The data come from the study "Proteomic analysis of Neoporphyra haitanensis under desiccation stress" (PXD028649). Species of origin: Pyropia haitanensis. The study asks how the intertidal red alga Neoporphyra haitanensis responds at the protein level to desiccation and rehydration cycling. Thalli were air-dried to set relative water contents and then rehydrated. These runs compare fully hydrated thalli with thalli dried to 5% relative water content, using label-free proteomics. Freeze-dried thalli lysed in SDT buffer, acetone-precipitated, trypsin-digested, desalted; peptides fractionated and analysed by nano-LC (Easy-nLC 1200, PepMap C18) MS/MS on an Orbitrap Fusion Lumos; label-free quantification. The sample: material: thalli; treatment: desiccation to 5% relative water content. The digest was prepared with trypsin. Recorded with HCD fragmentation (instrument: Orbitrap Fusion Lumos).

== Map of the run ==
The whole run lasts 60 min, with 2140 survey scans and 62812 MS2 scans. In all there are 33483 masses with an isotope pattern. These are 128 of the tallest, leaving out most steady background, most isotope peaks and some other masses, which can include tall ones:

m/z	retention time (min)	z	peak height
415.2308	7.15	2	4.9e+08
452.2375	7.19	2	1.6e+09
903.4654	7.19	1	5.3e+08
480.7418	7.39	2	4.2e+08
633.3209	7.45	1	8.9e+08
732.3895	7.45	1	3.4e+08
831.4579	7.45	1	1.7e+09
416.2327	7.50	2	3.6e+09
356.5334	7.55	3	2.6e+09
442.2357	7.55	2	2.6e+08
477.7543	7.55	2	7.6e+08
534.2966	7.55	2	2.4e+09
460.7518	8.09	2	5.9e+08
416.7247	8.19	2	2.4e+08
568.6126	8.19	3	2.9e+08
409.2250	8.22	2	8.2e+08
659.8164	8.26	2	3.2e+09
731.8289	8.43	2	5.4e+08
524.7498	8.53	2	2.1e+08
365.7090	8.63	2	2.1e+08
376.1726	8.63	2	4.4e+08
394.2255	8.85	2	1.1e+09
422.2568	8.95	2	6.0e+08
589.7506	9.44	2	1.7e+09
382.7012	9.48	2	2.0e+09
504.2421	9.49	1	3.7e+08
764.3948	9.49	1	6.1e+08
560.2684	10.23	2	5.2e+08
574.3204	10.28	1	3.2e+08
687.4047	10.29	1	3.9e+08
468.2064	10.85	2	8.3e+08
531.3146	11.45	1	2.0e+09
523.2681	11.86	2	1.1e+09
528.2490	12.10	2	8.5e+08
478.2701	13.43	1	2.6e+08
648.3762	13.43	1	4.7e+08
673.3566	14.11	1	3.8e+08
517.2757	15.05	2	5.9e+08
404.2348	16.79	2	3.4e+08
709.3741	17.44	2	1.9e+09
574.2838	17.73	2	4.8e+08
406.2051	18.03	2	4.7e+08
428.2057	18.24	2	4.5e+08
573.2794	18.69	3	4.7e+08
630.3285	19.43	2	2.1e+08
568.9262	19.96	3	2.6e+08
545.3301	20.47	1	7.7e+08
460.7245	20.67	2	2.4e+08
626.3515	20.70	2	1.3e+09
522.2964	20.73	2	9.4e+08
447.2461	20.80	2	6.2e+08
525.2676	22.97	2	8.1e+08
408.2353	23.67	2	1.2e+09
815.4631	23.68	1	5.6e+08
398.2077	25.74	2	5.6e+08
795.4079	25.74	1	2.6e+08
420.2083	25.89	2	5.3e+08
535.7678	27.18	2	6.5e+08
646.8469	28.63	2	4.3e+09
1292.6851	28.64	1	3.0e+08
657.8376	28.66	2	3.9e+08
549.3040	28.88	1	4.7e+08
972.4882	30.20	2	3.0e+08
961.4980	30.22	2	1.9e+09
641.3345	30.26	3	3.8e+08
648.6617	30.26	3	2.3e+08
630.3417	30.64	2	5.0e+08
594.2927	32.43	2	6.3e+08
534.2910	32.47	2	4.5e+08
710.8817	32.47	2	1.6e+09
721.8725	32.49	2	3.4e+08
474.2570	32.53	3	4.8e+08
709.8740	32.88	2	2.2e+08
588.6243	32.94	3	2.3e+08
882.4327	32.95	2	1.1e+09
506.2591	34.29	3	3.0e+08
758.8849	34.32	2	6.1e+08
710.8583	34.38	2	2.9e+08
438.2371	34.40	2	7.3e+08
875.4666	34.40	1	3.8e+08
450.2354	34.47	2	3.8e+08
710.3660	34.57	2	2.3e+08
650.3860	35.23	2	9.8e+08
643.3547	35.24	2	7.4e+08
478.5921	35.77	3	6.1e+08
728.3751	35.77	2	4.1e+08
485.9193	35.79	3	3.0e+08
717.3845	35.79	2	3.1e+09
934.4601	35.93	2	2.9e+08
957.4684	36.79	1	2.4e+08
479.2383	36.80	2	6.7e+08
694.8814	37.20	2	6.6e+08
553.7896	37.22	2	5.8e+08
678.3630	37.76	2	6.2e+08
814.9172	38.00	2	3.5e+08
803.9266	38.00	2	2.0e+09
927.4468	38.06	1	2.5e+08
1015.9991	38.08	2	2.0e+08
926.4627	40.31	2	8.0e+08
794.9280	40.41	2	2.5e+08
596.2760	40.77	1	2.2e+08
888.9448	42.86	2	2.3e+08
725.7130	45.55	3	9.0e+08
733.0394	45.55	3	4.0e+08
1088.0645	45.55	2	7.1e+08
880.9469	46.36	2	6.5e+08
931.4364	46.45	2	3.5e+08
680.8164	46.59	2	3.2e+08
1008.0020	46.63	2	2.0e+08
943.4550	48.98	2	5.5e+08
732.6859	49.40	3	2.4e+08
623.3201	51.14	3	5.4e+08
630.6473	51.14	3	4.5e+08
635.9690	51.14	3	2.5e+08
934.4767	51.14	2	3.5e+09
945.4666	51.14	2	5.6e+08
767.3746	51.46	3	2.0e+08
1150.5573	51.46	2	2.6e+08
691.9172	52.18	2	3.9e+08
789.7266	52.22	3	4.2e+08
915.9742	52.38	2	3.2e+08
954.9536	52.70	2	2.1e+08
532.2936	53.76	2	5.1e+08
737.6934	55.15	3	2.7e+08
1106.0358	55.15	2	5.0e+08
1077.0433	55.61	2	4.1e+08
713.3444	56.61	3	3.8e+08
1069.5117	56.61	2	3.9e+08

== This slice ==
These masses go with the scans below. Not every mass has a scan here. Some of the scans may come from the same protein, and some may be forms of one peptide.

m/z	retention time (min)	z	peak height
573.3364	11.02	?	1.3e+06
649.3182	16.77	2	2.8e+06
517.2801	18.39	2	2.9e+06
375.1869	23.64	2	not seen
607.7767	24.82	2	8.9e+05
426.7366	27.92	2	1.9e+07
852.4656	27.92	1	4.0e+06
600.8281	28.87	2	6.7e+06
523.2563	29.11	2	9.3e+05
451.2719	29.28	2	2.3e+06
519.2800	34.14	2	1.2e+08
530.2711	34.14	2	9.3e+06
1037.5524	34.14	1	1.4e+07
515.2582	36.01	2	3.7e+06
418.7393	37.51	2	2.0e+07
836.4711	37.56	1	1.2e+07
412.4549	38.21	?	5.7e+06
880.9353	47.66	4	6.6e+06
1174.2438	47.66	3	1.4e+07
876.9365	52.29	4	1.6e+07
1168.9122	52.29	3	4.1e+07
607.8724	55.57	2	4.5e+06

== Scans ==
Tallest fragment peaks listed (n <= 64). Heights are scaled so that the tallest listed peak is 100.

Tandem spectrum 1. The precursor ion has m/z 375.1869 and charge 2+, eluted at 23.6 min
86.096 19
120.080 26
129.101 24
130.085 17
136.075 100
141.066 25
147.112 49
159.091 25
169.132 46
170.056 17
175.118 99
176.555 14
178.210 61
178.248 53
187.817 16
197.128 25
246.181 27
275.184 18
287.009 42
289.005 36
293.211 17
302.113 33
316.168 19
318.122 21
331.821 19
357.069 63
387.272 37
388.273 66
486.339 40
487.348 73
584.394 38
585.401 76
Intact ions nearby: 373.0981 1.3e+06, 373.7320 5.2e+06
Matched peaks: nothing assigned
Sequences that fit: no reliable match

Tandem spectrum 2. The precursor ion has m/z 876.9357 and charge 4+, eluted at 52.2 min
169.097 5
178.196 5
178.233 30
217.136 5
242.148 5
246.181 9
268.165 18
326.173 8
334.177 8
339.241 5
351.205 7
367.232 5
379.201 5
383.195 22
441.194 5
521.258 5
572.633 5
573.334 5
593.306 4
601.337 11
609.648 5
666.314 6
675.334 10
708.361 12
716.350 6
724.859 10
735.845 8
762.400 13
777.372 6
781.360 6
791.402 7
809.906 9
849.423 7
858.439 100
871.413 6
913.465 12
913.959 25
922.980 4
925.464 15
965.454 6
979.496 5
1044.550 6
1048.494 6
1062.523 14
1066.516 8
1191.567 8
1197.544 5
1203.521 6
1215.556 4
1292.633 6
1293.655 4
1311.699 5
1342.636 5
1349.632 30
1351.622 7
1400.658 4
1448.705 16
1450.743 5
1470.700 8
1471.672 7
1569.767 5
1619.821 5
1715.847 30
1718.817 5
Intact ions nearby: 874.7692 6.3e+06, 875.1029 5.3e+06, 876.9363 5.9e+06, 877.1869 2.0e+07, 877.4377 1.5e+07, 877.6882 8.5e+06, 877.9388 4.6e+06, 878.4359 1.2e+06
Matched peaks: 169.097 (internal-PA), 242.148 (internal-LQ), 246.181 (y2), 268.165 (internal-PAV), 326.173 (internal-DPL), 334.177 (b3), 367.232 (internal-PGIV), 383.195 (internal-PAVD), 521.258 (y14^3), 572.633 (y16^3), 601.337 (b6), 666.314 (y12-H2O^2), 716.350 (b7), 724.859 (y13^2), 762.400 (y7), 809.906 (y15^2), 849.423 (y16-H2O^2), 858.439 (y16^2), 913.465 (y17-H2O^2), 913.959 (y17-NH3^2), 925.464 (y8), 1062.523 (y9), 1191.567 (y10), 1292.633 (y11), 1349.632 (y12), 1448.705 (y13), 1715.847 (y16)
Sequences that fit:
* GIYPAVDPLDSTSTMLQPGIVGTEHYSTAQEVK [0.90]

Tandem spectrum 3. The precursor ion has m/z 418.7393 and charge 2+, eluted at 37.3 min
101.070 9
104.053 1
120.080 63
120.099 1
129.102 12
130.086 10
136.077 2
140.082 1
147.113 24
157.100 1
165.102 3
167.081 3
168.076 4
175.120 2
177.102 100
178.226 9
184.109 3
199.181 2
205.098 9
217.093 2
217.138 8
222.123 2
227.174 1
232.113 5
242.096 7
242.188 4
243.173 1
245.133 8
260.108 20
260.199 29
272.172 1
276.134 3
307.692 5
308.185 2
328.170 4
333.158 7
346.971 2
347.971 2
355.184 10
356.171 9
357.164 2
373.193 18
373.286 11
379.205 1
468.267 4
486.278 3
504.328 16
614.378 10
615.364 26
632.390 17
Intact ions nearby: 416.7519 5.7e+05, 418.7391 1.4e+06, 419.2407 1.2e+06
Matched peaks: 101.070 (Q immonium), 104.053 (M immonium), 120.080 (F immonium), 129.102 (y1-H2O), 130.086 (y1-NH3), 147.113 (y1), 177.102 (a2), 205.098 (b2), 217.138 (internal-MI-CO), 232.113 (internal-QM-CO), 242.188 (y2-H2O), 243.173 (y2-NH3), 245.133 (internal-MI), 260.108 (internal-QM), 260.199 (y2), 276.134 (internal-FQ), 308.185 (y5-NH3^2), 333.158 (b3), 373.193 (internal-QMI), 373.286 (y3), 486.278 (internal-QMIL), 504.328 (y4), 615.364 (y5-NH3), 632.390 (y5)
Sequences that fit:
* GFQMILK [0.98]

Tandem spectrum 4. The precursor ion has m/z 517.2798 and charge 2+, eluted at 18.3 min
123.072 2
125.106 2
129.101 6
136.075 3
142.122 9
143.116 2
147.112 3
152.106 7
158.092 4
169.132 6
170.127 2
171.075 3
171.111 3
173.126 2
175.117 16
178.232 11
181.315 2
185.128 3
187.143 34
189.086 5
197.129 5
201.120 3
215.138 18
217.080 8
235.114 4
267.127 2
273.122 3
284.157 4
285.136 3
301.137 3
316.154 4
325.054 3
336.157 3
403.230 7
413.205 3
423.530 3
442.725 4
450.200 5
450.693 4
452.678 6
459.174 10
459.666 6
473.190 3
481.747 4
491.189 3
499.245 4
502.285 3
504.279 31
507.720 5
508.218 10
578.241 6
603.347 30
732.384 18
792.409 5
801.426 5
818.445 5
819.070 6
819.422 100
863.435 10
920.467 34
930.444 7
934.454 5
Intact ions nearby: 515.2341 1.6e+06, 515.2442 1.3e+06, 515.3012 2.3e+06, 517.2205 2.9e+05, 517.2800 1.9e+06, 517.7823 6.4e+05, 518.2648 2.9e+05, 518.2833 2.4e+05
Matched peaks: 158.092 (y1-NH3), 171.075 (internal-TS-H2O), 175.117 (y1), 187.143 (a2), 189.086 (internal-TS), 197.129 (b2-H2O), 215.138 (b2), 217.080 (internal-SE), 273.122 (y2-NH3), 284.157 (b3-H2O), 403.230 (y3), 413.205 (b4-H2O), 504.279 (y4), 603.347 (y5), 732.384 (y6), 819.422 (y7), 920.467 (y8)
Sequences that fit:
* LTSEVTLDR [0.99]

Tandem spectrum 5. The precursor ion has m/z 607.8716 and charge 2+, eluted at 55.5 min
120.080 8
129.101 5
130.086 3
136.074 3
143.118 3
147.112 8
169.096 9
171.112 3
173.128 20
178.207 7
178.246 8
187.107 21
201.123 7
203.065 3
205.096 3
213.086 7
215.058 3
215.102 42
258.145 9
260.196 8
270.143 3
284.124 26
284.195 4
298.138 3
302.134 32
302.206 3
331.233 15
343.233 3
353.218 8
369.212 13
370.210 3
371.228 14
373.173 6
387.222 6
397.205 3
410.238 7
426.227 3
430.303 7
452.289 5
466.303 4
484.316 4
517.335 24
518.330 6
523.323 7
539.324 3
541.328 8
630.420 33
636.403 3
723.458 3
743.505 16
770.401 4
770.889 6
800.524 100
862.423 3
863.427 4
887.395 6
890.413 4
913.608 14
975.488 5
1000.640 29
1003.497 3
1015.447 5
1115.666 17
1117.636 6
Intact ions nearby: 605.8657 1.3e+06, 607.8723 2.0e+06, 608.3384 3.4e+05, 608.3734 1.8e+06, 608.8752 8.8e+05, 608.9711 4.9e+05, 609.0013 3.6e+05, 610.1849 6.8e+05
Matched peaks: 129.101 (y1-H2O), 130.086 (y1-NH3), 143.118 (internal-LG-CO), 147.112 (y1), 171.112 (internal-LG), 173.128 (internal-SL-CO), 187.107 (a2), 201.123 (internal-SL), 203.065 (internal-DS), 215.102 (b2), 258.145 (internal-SLG), 260.196 (y2), 284.124 (b3-H2O), 284.195 (internal-LGL), 302.134 (b3), 331.233 (y3), 371.228 (internal-SLGL), 373.173 (internal-DSLG), 397.205 (b4-H2O), 430.303 (y4), 517.335 (y5), 630.420 (y6), 743.505 (y7), 800.524 (y8), 913.608 (y9), 1000.640 (y10), 1115.666 (y11)
Sequences that fit:
* VDSLGLLSVALK [0.99]

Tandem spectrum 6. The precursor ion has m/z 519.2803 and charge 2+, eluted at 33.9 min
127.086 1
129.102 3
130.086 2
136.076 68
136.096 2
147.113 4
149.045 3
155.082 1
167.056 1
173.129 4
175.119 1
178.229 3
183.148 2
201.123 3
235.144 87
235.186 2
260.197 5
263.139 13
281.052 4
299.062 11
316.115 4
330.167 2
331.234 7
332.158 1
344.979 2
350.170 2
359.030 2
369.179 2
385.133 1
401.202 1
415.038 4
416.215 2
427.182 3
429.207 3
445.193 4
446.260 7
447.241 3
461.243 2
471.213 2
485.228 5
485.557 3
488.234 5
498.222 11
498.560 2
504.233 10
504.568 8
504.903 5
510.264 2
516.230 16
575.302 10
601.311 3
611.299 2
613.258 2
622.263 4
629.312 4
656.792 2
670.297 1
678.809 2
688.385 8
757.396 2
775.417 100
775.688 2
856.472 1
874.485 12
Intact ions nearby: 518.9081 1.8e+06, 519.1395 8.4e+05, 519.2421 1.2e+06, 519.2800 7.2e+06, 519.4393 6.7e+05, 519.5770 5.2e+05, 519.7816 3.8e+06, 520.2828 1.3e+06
Matched peaks: 129.102 (y1-H2O), 130.086 (y1-NH3), 136.076 (Y immonium), 147.113 (y1), 173.129 (internal-SL-CO), 201.123 (internal-SL), 235.144 (a2), 260.197 (y2), 263.139 (b2), 316.115 (internal-EDA), 330.167 (internal-SLE), 331.234 (y3), 332.158 (b3-H2O), 350.170 (b3), 445.193 (internal-SLED), 446.260 (y4), 575.302 (y5), 688.385 (y6), 775.417 (y7), 856.472 (y8-H2O), 874.485 (y8)
Sequences that fit:
* YVSLEDAIK [0.99]

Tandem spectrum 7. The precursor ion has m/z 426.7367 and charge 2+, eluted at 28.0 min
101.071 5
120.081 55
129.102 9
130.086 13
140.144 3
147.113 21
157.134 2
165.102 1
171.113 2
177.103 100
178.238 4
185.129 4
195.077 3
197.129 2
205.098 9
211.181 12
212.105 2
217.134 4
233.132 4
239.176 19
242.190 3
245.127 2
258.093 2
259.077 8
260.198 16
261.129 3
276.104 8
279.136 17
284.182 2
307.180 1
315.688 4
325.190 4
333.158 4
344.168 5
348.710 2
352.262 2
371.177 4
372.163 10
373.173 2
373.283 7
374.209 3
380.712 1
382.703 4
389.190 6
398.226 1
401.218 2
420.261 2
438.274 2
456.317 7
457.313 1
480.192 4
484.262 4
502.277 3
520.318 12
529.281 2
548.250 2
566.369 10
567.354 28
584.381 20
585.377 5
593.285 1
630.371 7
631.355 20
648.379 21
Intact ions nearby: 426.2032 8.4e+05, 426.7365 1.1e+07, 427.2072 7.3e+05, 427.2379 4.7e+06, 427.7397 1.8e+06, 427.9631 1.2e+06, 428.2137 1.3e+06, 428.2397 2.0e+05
Against scan 3, this peptide measures about 15.99 Da heavier. The peaks in common include scan 3's b2, b3, y1, y2 and y3. Shifted by that mass: scan 3's y4 to 520.318, y5 to 648.379.
Matched peaks: 101.071 (Q immonium), 120.081 (F immonium), 129.102 (y1-H2O), 130.086 (y1-NH3), 147.113 (y1), 177.103 (a2), 205.098 (b2), 233.132 (internal-M[Oxidation]I-CO), 242.190 (y2-H2O), 260.198 (y2), 261.129 (internal-M[Oxidation]I), 276.104 (internal-QM[Oxidation]), 333.158 (b3), 373.283 (y3), 389.190 (internal-QM[Oxidation]I), 398.226 (y6^2), 456.317 (y4-CH4SO), 480.192 (b4), 520.318 (y4), 529.281 (b5-CH4SO), 584.381 (y5-CH4SO), 593.285 (b5), 631.355 (y5-NH3), 648.379 (y5)
Sequences that fit:
* GFQM[Oxidation]ILK [0.99]

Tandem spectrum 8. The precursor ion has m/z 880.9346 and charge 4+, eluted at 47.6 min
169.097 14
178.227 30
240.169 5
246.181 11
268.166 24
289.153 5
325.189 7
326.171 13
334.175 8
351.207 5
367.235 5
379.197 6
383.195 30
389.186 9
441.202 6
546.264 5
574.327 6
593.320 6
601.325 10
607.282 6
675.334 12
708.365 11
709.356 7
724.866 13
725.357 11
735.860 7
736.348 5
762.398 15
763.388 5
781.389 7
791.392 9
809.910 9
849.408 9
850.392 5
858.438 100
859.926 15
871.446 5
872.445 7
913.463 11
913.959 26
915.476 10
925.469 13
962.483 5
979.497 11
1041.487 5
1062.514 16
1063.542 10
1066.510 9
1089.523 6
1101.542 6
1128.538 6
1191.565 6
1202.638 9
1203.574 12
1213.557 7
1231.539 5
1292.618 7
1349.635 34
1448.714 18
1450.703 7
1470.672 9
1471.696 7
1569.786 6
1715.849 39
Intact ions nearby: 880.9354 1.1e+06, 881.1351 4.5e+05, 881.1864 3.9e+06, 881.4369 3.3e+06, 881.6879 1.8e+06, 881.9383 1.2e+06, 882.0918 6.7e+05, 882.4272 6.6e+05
Against scan 2, the neutral mass is about 16.00 Da heavier. Recurring here: that scan's y10, y11, y12, y13, y13^2, y15^2, y16 and y16^2.
Matched peaks: 169.097 (internal-PA), 246.181 (y2), 268.166 (internal-PAV), 326.171 (internal-DPL), 334.175 (b3), 367.235 (internal-PGIV), 383.195 (internal-PAVD), 389.186 (internal-M[Oxidation]LQ), 441.202 (internal-DPLD), 574.327 (y5), 601.325 (b6), 724.866 (y13^2), 762.398 (y7), 781.389 (y14^2), 809.910 (y15^2), 858.438 (y16^2), 913.463 (y17-H2O^2), 913.959 (y17-NH3^2), 925.469 (y8), 1062.514 (y9), 1128.538 (b11), 1191.565 (y10), 1292.618 (y11), 1349.635 (y12), 1448.714 (y13), 1715.849 (y16)
Sequences that fit:
* GIYPAVDPLDSTSTM[Oxidation]LQPGIVGTEHYSTAQEVK [0.90]

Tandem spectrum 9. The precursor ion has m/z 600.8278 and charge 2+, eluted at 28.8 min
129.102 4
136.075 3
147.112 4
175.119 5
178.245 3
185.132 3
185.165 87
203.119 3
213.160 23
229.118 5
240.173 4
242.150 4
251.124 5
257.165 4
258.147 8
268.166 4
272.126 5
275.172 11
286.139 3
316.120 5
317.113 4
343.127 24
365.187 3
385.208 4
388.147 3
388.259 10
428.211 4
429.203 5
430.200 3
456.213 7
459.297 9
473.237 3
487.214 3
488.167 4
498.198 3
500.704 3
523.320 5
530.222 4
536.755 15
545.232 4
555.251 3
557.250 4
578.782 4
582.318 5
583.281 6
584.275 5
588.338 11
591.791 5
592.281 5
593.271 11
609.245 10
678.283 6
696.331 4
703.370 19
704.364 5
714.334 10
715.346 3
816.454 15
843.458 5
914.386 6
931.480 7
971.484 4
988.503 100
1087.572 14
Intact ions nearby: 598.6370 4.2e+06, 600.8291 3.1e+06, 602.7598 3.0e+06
Matched peaks: 129.102 (y1-H2O), 147.112 (y1), 185.132 (internal-AI), 185.165 (a2), 213.160 (b2), 229.118 (internal-DI), 242.150 (internal-IQ), 257.165 (y2-H2O), 258.147 (y2-NH3), 272.126 (internal-VGD), 275.172 (y2), 385.208 (b4), 388.259 (y3), 429.203 (internal-IDEA), 459.297 (y4), 588.338 (y5), 703.370 (y6), 816.454 (y7), 931.480 (y8), 971.484 (y9-NH3), 988.503 (y9), 1087.572 (y10)
Sequences that fit:
* LVGDIDEAIQK [0.99]

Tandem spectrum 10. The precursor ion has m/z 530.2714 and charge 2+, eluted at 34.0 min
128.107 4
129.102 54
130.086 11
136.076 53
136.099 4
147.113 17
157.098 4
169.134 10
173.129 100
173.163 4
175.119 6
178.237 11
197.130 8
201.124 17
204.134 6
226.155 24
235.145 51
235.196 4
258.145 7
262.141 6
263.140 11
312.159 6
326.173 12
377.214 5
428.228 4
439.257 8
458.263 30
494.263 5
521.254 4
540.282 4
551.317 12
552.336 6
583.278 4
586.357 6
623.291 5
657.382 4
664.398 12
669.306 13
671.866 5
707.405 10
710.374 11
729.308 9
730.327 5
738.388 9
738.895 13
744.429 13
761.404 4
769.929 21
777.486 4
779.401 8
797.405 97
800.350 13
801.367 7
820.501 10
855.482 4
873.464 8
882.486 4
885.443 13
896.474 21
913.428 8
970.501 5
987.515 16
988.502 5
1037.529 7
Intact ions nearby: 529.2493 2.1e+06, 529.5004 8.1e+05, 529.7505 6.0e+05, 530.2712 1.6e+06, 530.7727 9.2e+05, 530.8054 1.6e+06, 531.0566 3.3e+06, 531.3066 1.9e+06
Against scan 6, this peptide measures about 21.98 Da heavier. The peaks in common include that scan's b2 and y1. Moved by the same mass: that scan's y6 to 710.374, y7 to 797.405, y8 to 896.474.
Matched peaks: 129.102 (y1-H2O), 130.086 (y1-NH3), 136.076 (Y immonium), 147.113 (y1), 235.145 (a2), 263.140 (b2), 710.374 (y6), 729.308 (b6), 779.401 (y7-H2O), 797.405 (y7), 800.350 (b7), 896.474 (y8), 913.428 (b8)
Sequences that fit:
* YVSLEDAIK + a sodium ion in place of a proton (+21.982 Da) (site open) [0.90]

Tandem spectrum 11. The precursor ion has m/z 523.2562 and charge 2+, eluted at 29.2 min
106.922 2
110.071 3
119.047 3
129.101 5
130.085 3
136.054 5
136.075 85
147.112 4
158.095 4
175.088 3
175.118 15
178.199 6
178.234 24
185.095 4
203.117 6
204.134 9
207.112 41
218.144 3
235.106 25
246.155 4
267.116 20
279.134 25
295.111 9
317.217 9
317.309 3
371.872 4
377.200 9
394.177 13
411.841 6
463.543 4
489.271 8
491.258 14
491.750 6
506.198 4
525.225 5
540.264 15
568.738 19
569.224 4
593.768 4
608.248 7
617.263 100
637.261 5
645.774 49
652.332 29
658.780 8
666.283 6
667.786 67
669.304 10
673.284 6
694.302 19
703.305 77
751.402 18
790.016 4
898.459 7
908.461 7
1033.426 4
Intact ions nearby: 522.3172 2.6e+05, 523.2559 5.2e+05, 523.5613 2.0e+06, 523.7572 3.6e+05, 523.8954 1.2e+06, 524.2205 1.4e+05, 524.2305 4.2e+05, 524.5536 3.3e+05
Matched peaks: 129.101 (y1-H2O), 130.085 (y1-NH3), 136.075 (Y immonium), 147.112 (y1), 204.134 (y2), 267.116 (a2), 295.111 (b2), 317.217 (y3), 394.177 (b3), 489.271 (y5), 491.258 (parent-CH4SO^2), 652.332 (y6), 751.402 (y7), 898.459 (y8)
Sequences that fit:
* M[Oxidation]FVYGDLGK [0.99]

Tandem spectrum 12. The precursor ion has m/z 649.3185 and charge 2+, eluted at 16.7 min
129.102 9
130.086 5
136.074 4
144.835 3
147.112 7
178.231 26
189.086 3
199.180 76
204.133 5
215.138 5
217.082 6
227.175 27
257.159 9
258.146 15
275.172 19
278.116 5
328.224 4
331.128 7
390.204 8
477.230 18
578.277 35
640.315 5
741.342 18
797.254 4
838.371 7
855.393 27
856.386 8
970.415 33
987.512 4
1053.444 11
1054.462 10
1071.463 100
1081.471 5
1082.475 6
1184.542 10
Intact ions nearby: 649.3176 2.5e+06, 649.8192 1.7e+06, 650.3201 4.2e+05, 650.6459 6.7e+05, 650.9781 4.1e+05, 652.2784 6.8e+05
Matched peaks: 129.102 (y1-H2O), 130.086 (y1-NH3), 136.074 (Y immonium), 147.112 (y1), 189.086 (internal-TS), 199.180 (a2), 215.138 (internal-LT), 217.082 (internal-TD), 227.175 (b2), 257.159 (y2-H2O), 258.146 (y2-NH3), 275.172 (y2), 278.116 (internal-NY), 328.224 (b3), 331.128 (internal-TDN), 390.204 (y3), 477.230 (y4), 578.277 (y5), 640.315 (parent-H2O^2), 741.342 (y6), 838.371 (y7-NH3), 855.393 (y7), 970.415 (y8), 1053.444 (y9-H2O), 1071.463 (y9), 1184.542 (y10)
Sequences that fit:
* LLTDNYTSDQK [0.99]

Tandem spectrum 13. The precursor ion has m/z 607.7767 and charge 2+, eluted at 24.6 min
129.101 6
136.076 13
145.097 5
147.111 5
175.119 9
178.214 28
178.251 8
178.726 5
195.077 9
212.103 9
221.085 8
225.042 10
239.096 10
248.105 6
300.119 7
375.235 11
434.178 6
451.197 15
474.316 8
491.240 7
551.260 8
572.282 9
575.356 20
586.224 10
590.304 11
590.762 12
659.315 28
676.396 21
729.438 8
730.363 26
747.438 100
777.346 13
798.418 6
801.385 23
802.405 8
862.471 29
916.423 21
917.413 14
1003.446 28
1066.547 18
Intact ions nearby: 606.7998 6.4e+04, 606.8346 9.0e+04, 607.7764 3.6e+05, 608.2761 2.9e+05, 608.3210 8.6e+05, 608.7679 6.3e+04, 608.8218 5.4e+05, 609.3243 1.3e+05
Matched peaks: 136.076 (Y immonium), 175.119 (y1), 195.077 (b2-NH3), 212.103 (b2), 300.119 (internal-PSD), 572.282 (y4), 659.315 (y5), 801.385 (y7), 916.423 (y8), 1003.446 (y9)
Sequences that fit:
* NPSDAASYFSR [0.99]

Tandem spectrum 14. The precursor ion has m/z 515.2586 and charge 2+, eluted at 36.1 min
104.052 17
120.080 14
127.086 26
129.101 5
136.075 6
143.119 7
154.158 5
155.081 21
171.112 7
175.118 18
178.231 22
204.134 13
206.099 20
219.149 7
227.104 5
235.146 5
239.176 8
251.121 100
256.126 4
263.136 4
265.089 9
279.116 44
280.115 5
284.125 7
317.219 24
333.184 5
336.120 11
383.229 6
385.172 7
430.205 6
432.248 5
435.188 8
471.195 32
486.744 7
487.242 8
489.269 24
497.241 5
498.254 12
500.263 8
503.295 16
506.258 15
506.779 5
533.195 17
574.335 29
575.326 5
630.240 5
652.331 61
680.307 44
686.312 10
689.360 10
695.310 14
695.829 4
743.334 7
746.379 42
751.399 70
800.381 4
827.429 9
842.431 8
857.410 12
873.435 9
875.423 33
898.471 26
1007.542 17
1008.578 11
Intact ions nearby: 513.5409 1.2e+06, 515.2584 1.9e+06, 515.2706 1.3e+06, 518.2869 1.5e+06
Relative to scan 11, the neutral mass is about 16.00 Da lighter. Shared peaks include scan 11's y2, y3, y5, y6, y7 and y8. Moved by the same mass: scan 11's b2 to 279.116.
Matched peaks: 104.052 (M immonium), 120.080 (F immonium), 129.101 (y1-H2O), 136.075 (Y immonium), 143.119 (internal-LG-CO), 171.112 (internal-LG), 204.134 (y2), 251.121 (a2), 279.116 (b2), 317.219 (y3), 336.120 (internal-YGD), 432.248 (y4), 435.188 (internal-VYGD), 489.269 (y5), 506.258 (parent-H2O^2), 652.331 (y6), 751.399 (y7), 898.471 (y8)
Sequences that fit:
* MFVYGDLGK [0.99]

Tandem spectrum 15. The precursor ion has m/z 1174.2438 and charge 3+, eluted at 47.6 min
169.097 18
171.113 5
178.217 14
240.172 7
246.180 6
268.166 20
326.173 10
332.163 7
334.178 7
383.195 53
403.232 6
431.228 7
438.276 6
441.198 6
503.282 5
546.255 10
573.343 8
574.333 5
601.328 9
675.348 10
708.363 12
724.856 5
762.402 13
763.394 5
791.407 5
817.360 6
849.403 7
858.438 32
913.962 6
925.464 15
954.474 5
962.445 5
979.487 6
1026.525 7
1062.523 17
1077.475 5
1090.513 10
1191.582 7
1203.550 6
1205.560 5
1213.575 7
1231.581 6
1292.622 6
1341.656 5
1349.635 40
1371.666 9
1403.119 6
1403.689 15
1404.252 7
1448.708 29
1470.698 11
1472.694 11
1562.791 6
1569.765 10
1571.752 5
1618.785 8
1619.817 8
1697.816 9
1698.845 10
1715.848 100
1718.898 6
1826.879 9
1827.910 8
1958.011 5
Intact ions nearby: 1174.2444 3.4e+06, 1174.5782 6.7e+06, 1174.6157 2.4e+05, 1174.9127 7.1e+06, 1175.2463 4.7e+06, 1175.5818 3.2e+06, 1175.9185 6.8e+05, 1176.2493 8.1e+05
The same neutral mass as scan 8, in a different charge state and at about the same time. The peaks in common include that scan's y9, y10, y11, y12, y13, y13^2, y16 and y16^2.
Matched peaks: 169.097 (internal-PA), 171.113 (b2), 246.180 (y2), 268.166 (internal-PAV), 326.173 (internal-DPL), 332.163 (internal-YPA), 334.178 (b3), 383.195 (internal-PAVD), 403.232 (a4), 431.228 (b4), 441.198 (internal-DPLD), 503.282 (y4), 573.343 (a6), 601.328 (b6), 724.856 (y13^2), 762.402 (y7), 858.438 (y16^2), 913.962 (y17-NH3^2), 925.464 (y8), 1062.523 (y9), 1191.582 (y10), 1231.581 (y23-H2O^2), 1292.622 (y11), 1349.635 (y12), 1371.666 (b26-NH3^2), 1448.708 (y13), 1618.785 (y15), 1697.816 (y16-H2O), 1698.845 (y16-NH3), 1715.848 (y16), 1826.879 (y17-NH3)
Sequences that fit:
* GIYPAVDPLDSTSTM[Oxidation]LQPGIVGTEHYSTAQEVK [0.90]

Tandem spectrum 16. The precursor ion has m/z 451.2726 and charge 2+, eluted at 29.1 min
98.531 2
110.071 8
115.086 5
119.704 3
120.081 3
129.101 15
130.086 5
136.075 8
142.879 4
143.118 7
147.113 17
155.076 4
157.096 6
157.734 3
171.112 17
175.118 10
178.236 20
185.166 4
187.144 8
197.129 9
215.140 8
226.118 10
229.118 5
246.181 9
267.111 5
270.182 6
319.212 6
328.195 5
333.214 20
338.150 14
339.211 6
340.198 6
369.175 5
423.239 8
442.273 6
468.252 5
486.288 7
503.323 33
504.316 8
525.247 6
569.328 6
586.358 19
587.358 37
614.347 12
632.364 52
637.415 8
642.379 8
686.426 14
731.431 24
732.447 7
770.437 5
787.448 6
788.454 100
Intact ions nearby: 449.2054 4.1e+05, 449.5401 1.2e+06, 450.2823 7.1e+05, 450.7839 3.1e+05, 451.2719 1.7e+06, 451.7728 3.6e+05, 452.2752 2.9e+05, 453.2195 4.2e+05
Matched peaks: 129.101 (y1-H2O), 130.086 (y1-NH3), 143.118 (a2), 147.113 (y1), 157.096 (internal-GV), 171.112 (b2), 215.140 (y4-NH3^2), 229.118 (internal-VE), 246.181 (y2), 270.182 (b3), 333.214 (y3), 442.273 (parent-H2O^2), 486.288 (y5-NH3), 503.323 (y5), 569.328 (b6), 614.347 (y6-H2O), 632.364 (y6), 731.431 (y7), 770.437 (y8-H2O), 788.454 (y8)
Sequences that fit:
* LGVEGLSVK [0.99]

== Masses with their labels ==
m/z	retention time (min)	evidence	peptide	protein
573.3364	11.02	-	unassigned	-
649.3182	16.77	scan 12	LLTDNYTSDQK	Uncharacterized protein (A0ACC3C2F2)
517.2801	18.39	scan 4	LTSEVTLDR	Uncharacterized protein (A0ACC3C2F2)
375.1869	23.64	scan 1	unassigned	-
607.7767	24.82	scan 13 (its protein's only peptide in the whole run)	NPSDAASYFSR	Uncharacterized protein (A0ACC3C2N0) (rests on one peptide)
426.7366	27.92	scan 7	GFQM[Oxidation]ILK	atpB
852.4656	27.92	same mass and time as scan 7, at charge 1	GFQM[Oxidation]ILK	atpB
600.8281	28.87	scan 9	LVGDIDEAIQK	atpB
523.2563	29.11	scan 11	M[Oxidation]FVYGDLGK	Uncharacterized protein (A0ACC3C2F2)
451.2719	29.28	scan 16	LGVEGLSVK	Uncharacterized protein (A0ACC3C2F2)
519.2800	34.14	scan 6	YVSLEDAIK	atpB
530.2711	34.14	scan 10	YVSLEDAIK with a sodium ion in place of a proton (+21.982 Da) (unlocalised)	atpB
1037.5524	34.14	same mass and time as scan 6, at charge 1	YVSLEDAIK	atpB
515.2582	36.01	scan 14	MFVYGDLGK	Uncharacterized protein (A0ACC3C2F2)
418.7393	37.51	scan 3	GFQMILK	atpB
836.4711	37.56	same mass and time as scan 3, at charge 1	GFQMILK	atpB
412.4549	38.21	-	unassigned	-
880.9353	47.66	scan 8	GIYPAVDPLDSTSTM[Oxidation]LQPGIVGTEHYSTAQEVK	atpB
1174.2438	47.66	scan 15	GIYPAVDPLDSTSTM[Oxidation]LQPGIVGTEHYSTAQEVK	atpB
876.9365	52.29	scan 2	GIYPAVDPLDSTSTMLQPGIVGTEHYSTAQEVK	atpB
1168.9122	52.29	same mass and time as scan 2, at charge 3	GIYPAVDPLDSTSTMLQPGIVGTEHYSTAQEVK	atpB
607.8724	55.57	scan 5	VDSLGLLSVALK	Uncharacterized protein (A0ACC3C2F2)

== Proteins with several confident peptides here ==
- Scans 2, 3, 6, 7, 8, 9, 10 and 15: 4 peptides of ATP synthase subunit beta, chloroplastic (atpB, Q1XDM8, Pyropia yezoensis). These scans cover residues 343-375, 431-446 and 459-469 of its 475 residues.
- Scans 4, 5, 11, 12, 14 and 16: 5 peptides of Uncharacterized protein (I4F81_006862, A0ACC3C2F2, Pyropia yezoensis). These scans cover residues 1-9, 14-24, 75-92 and 231-242 of its 276 residues.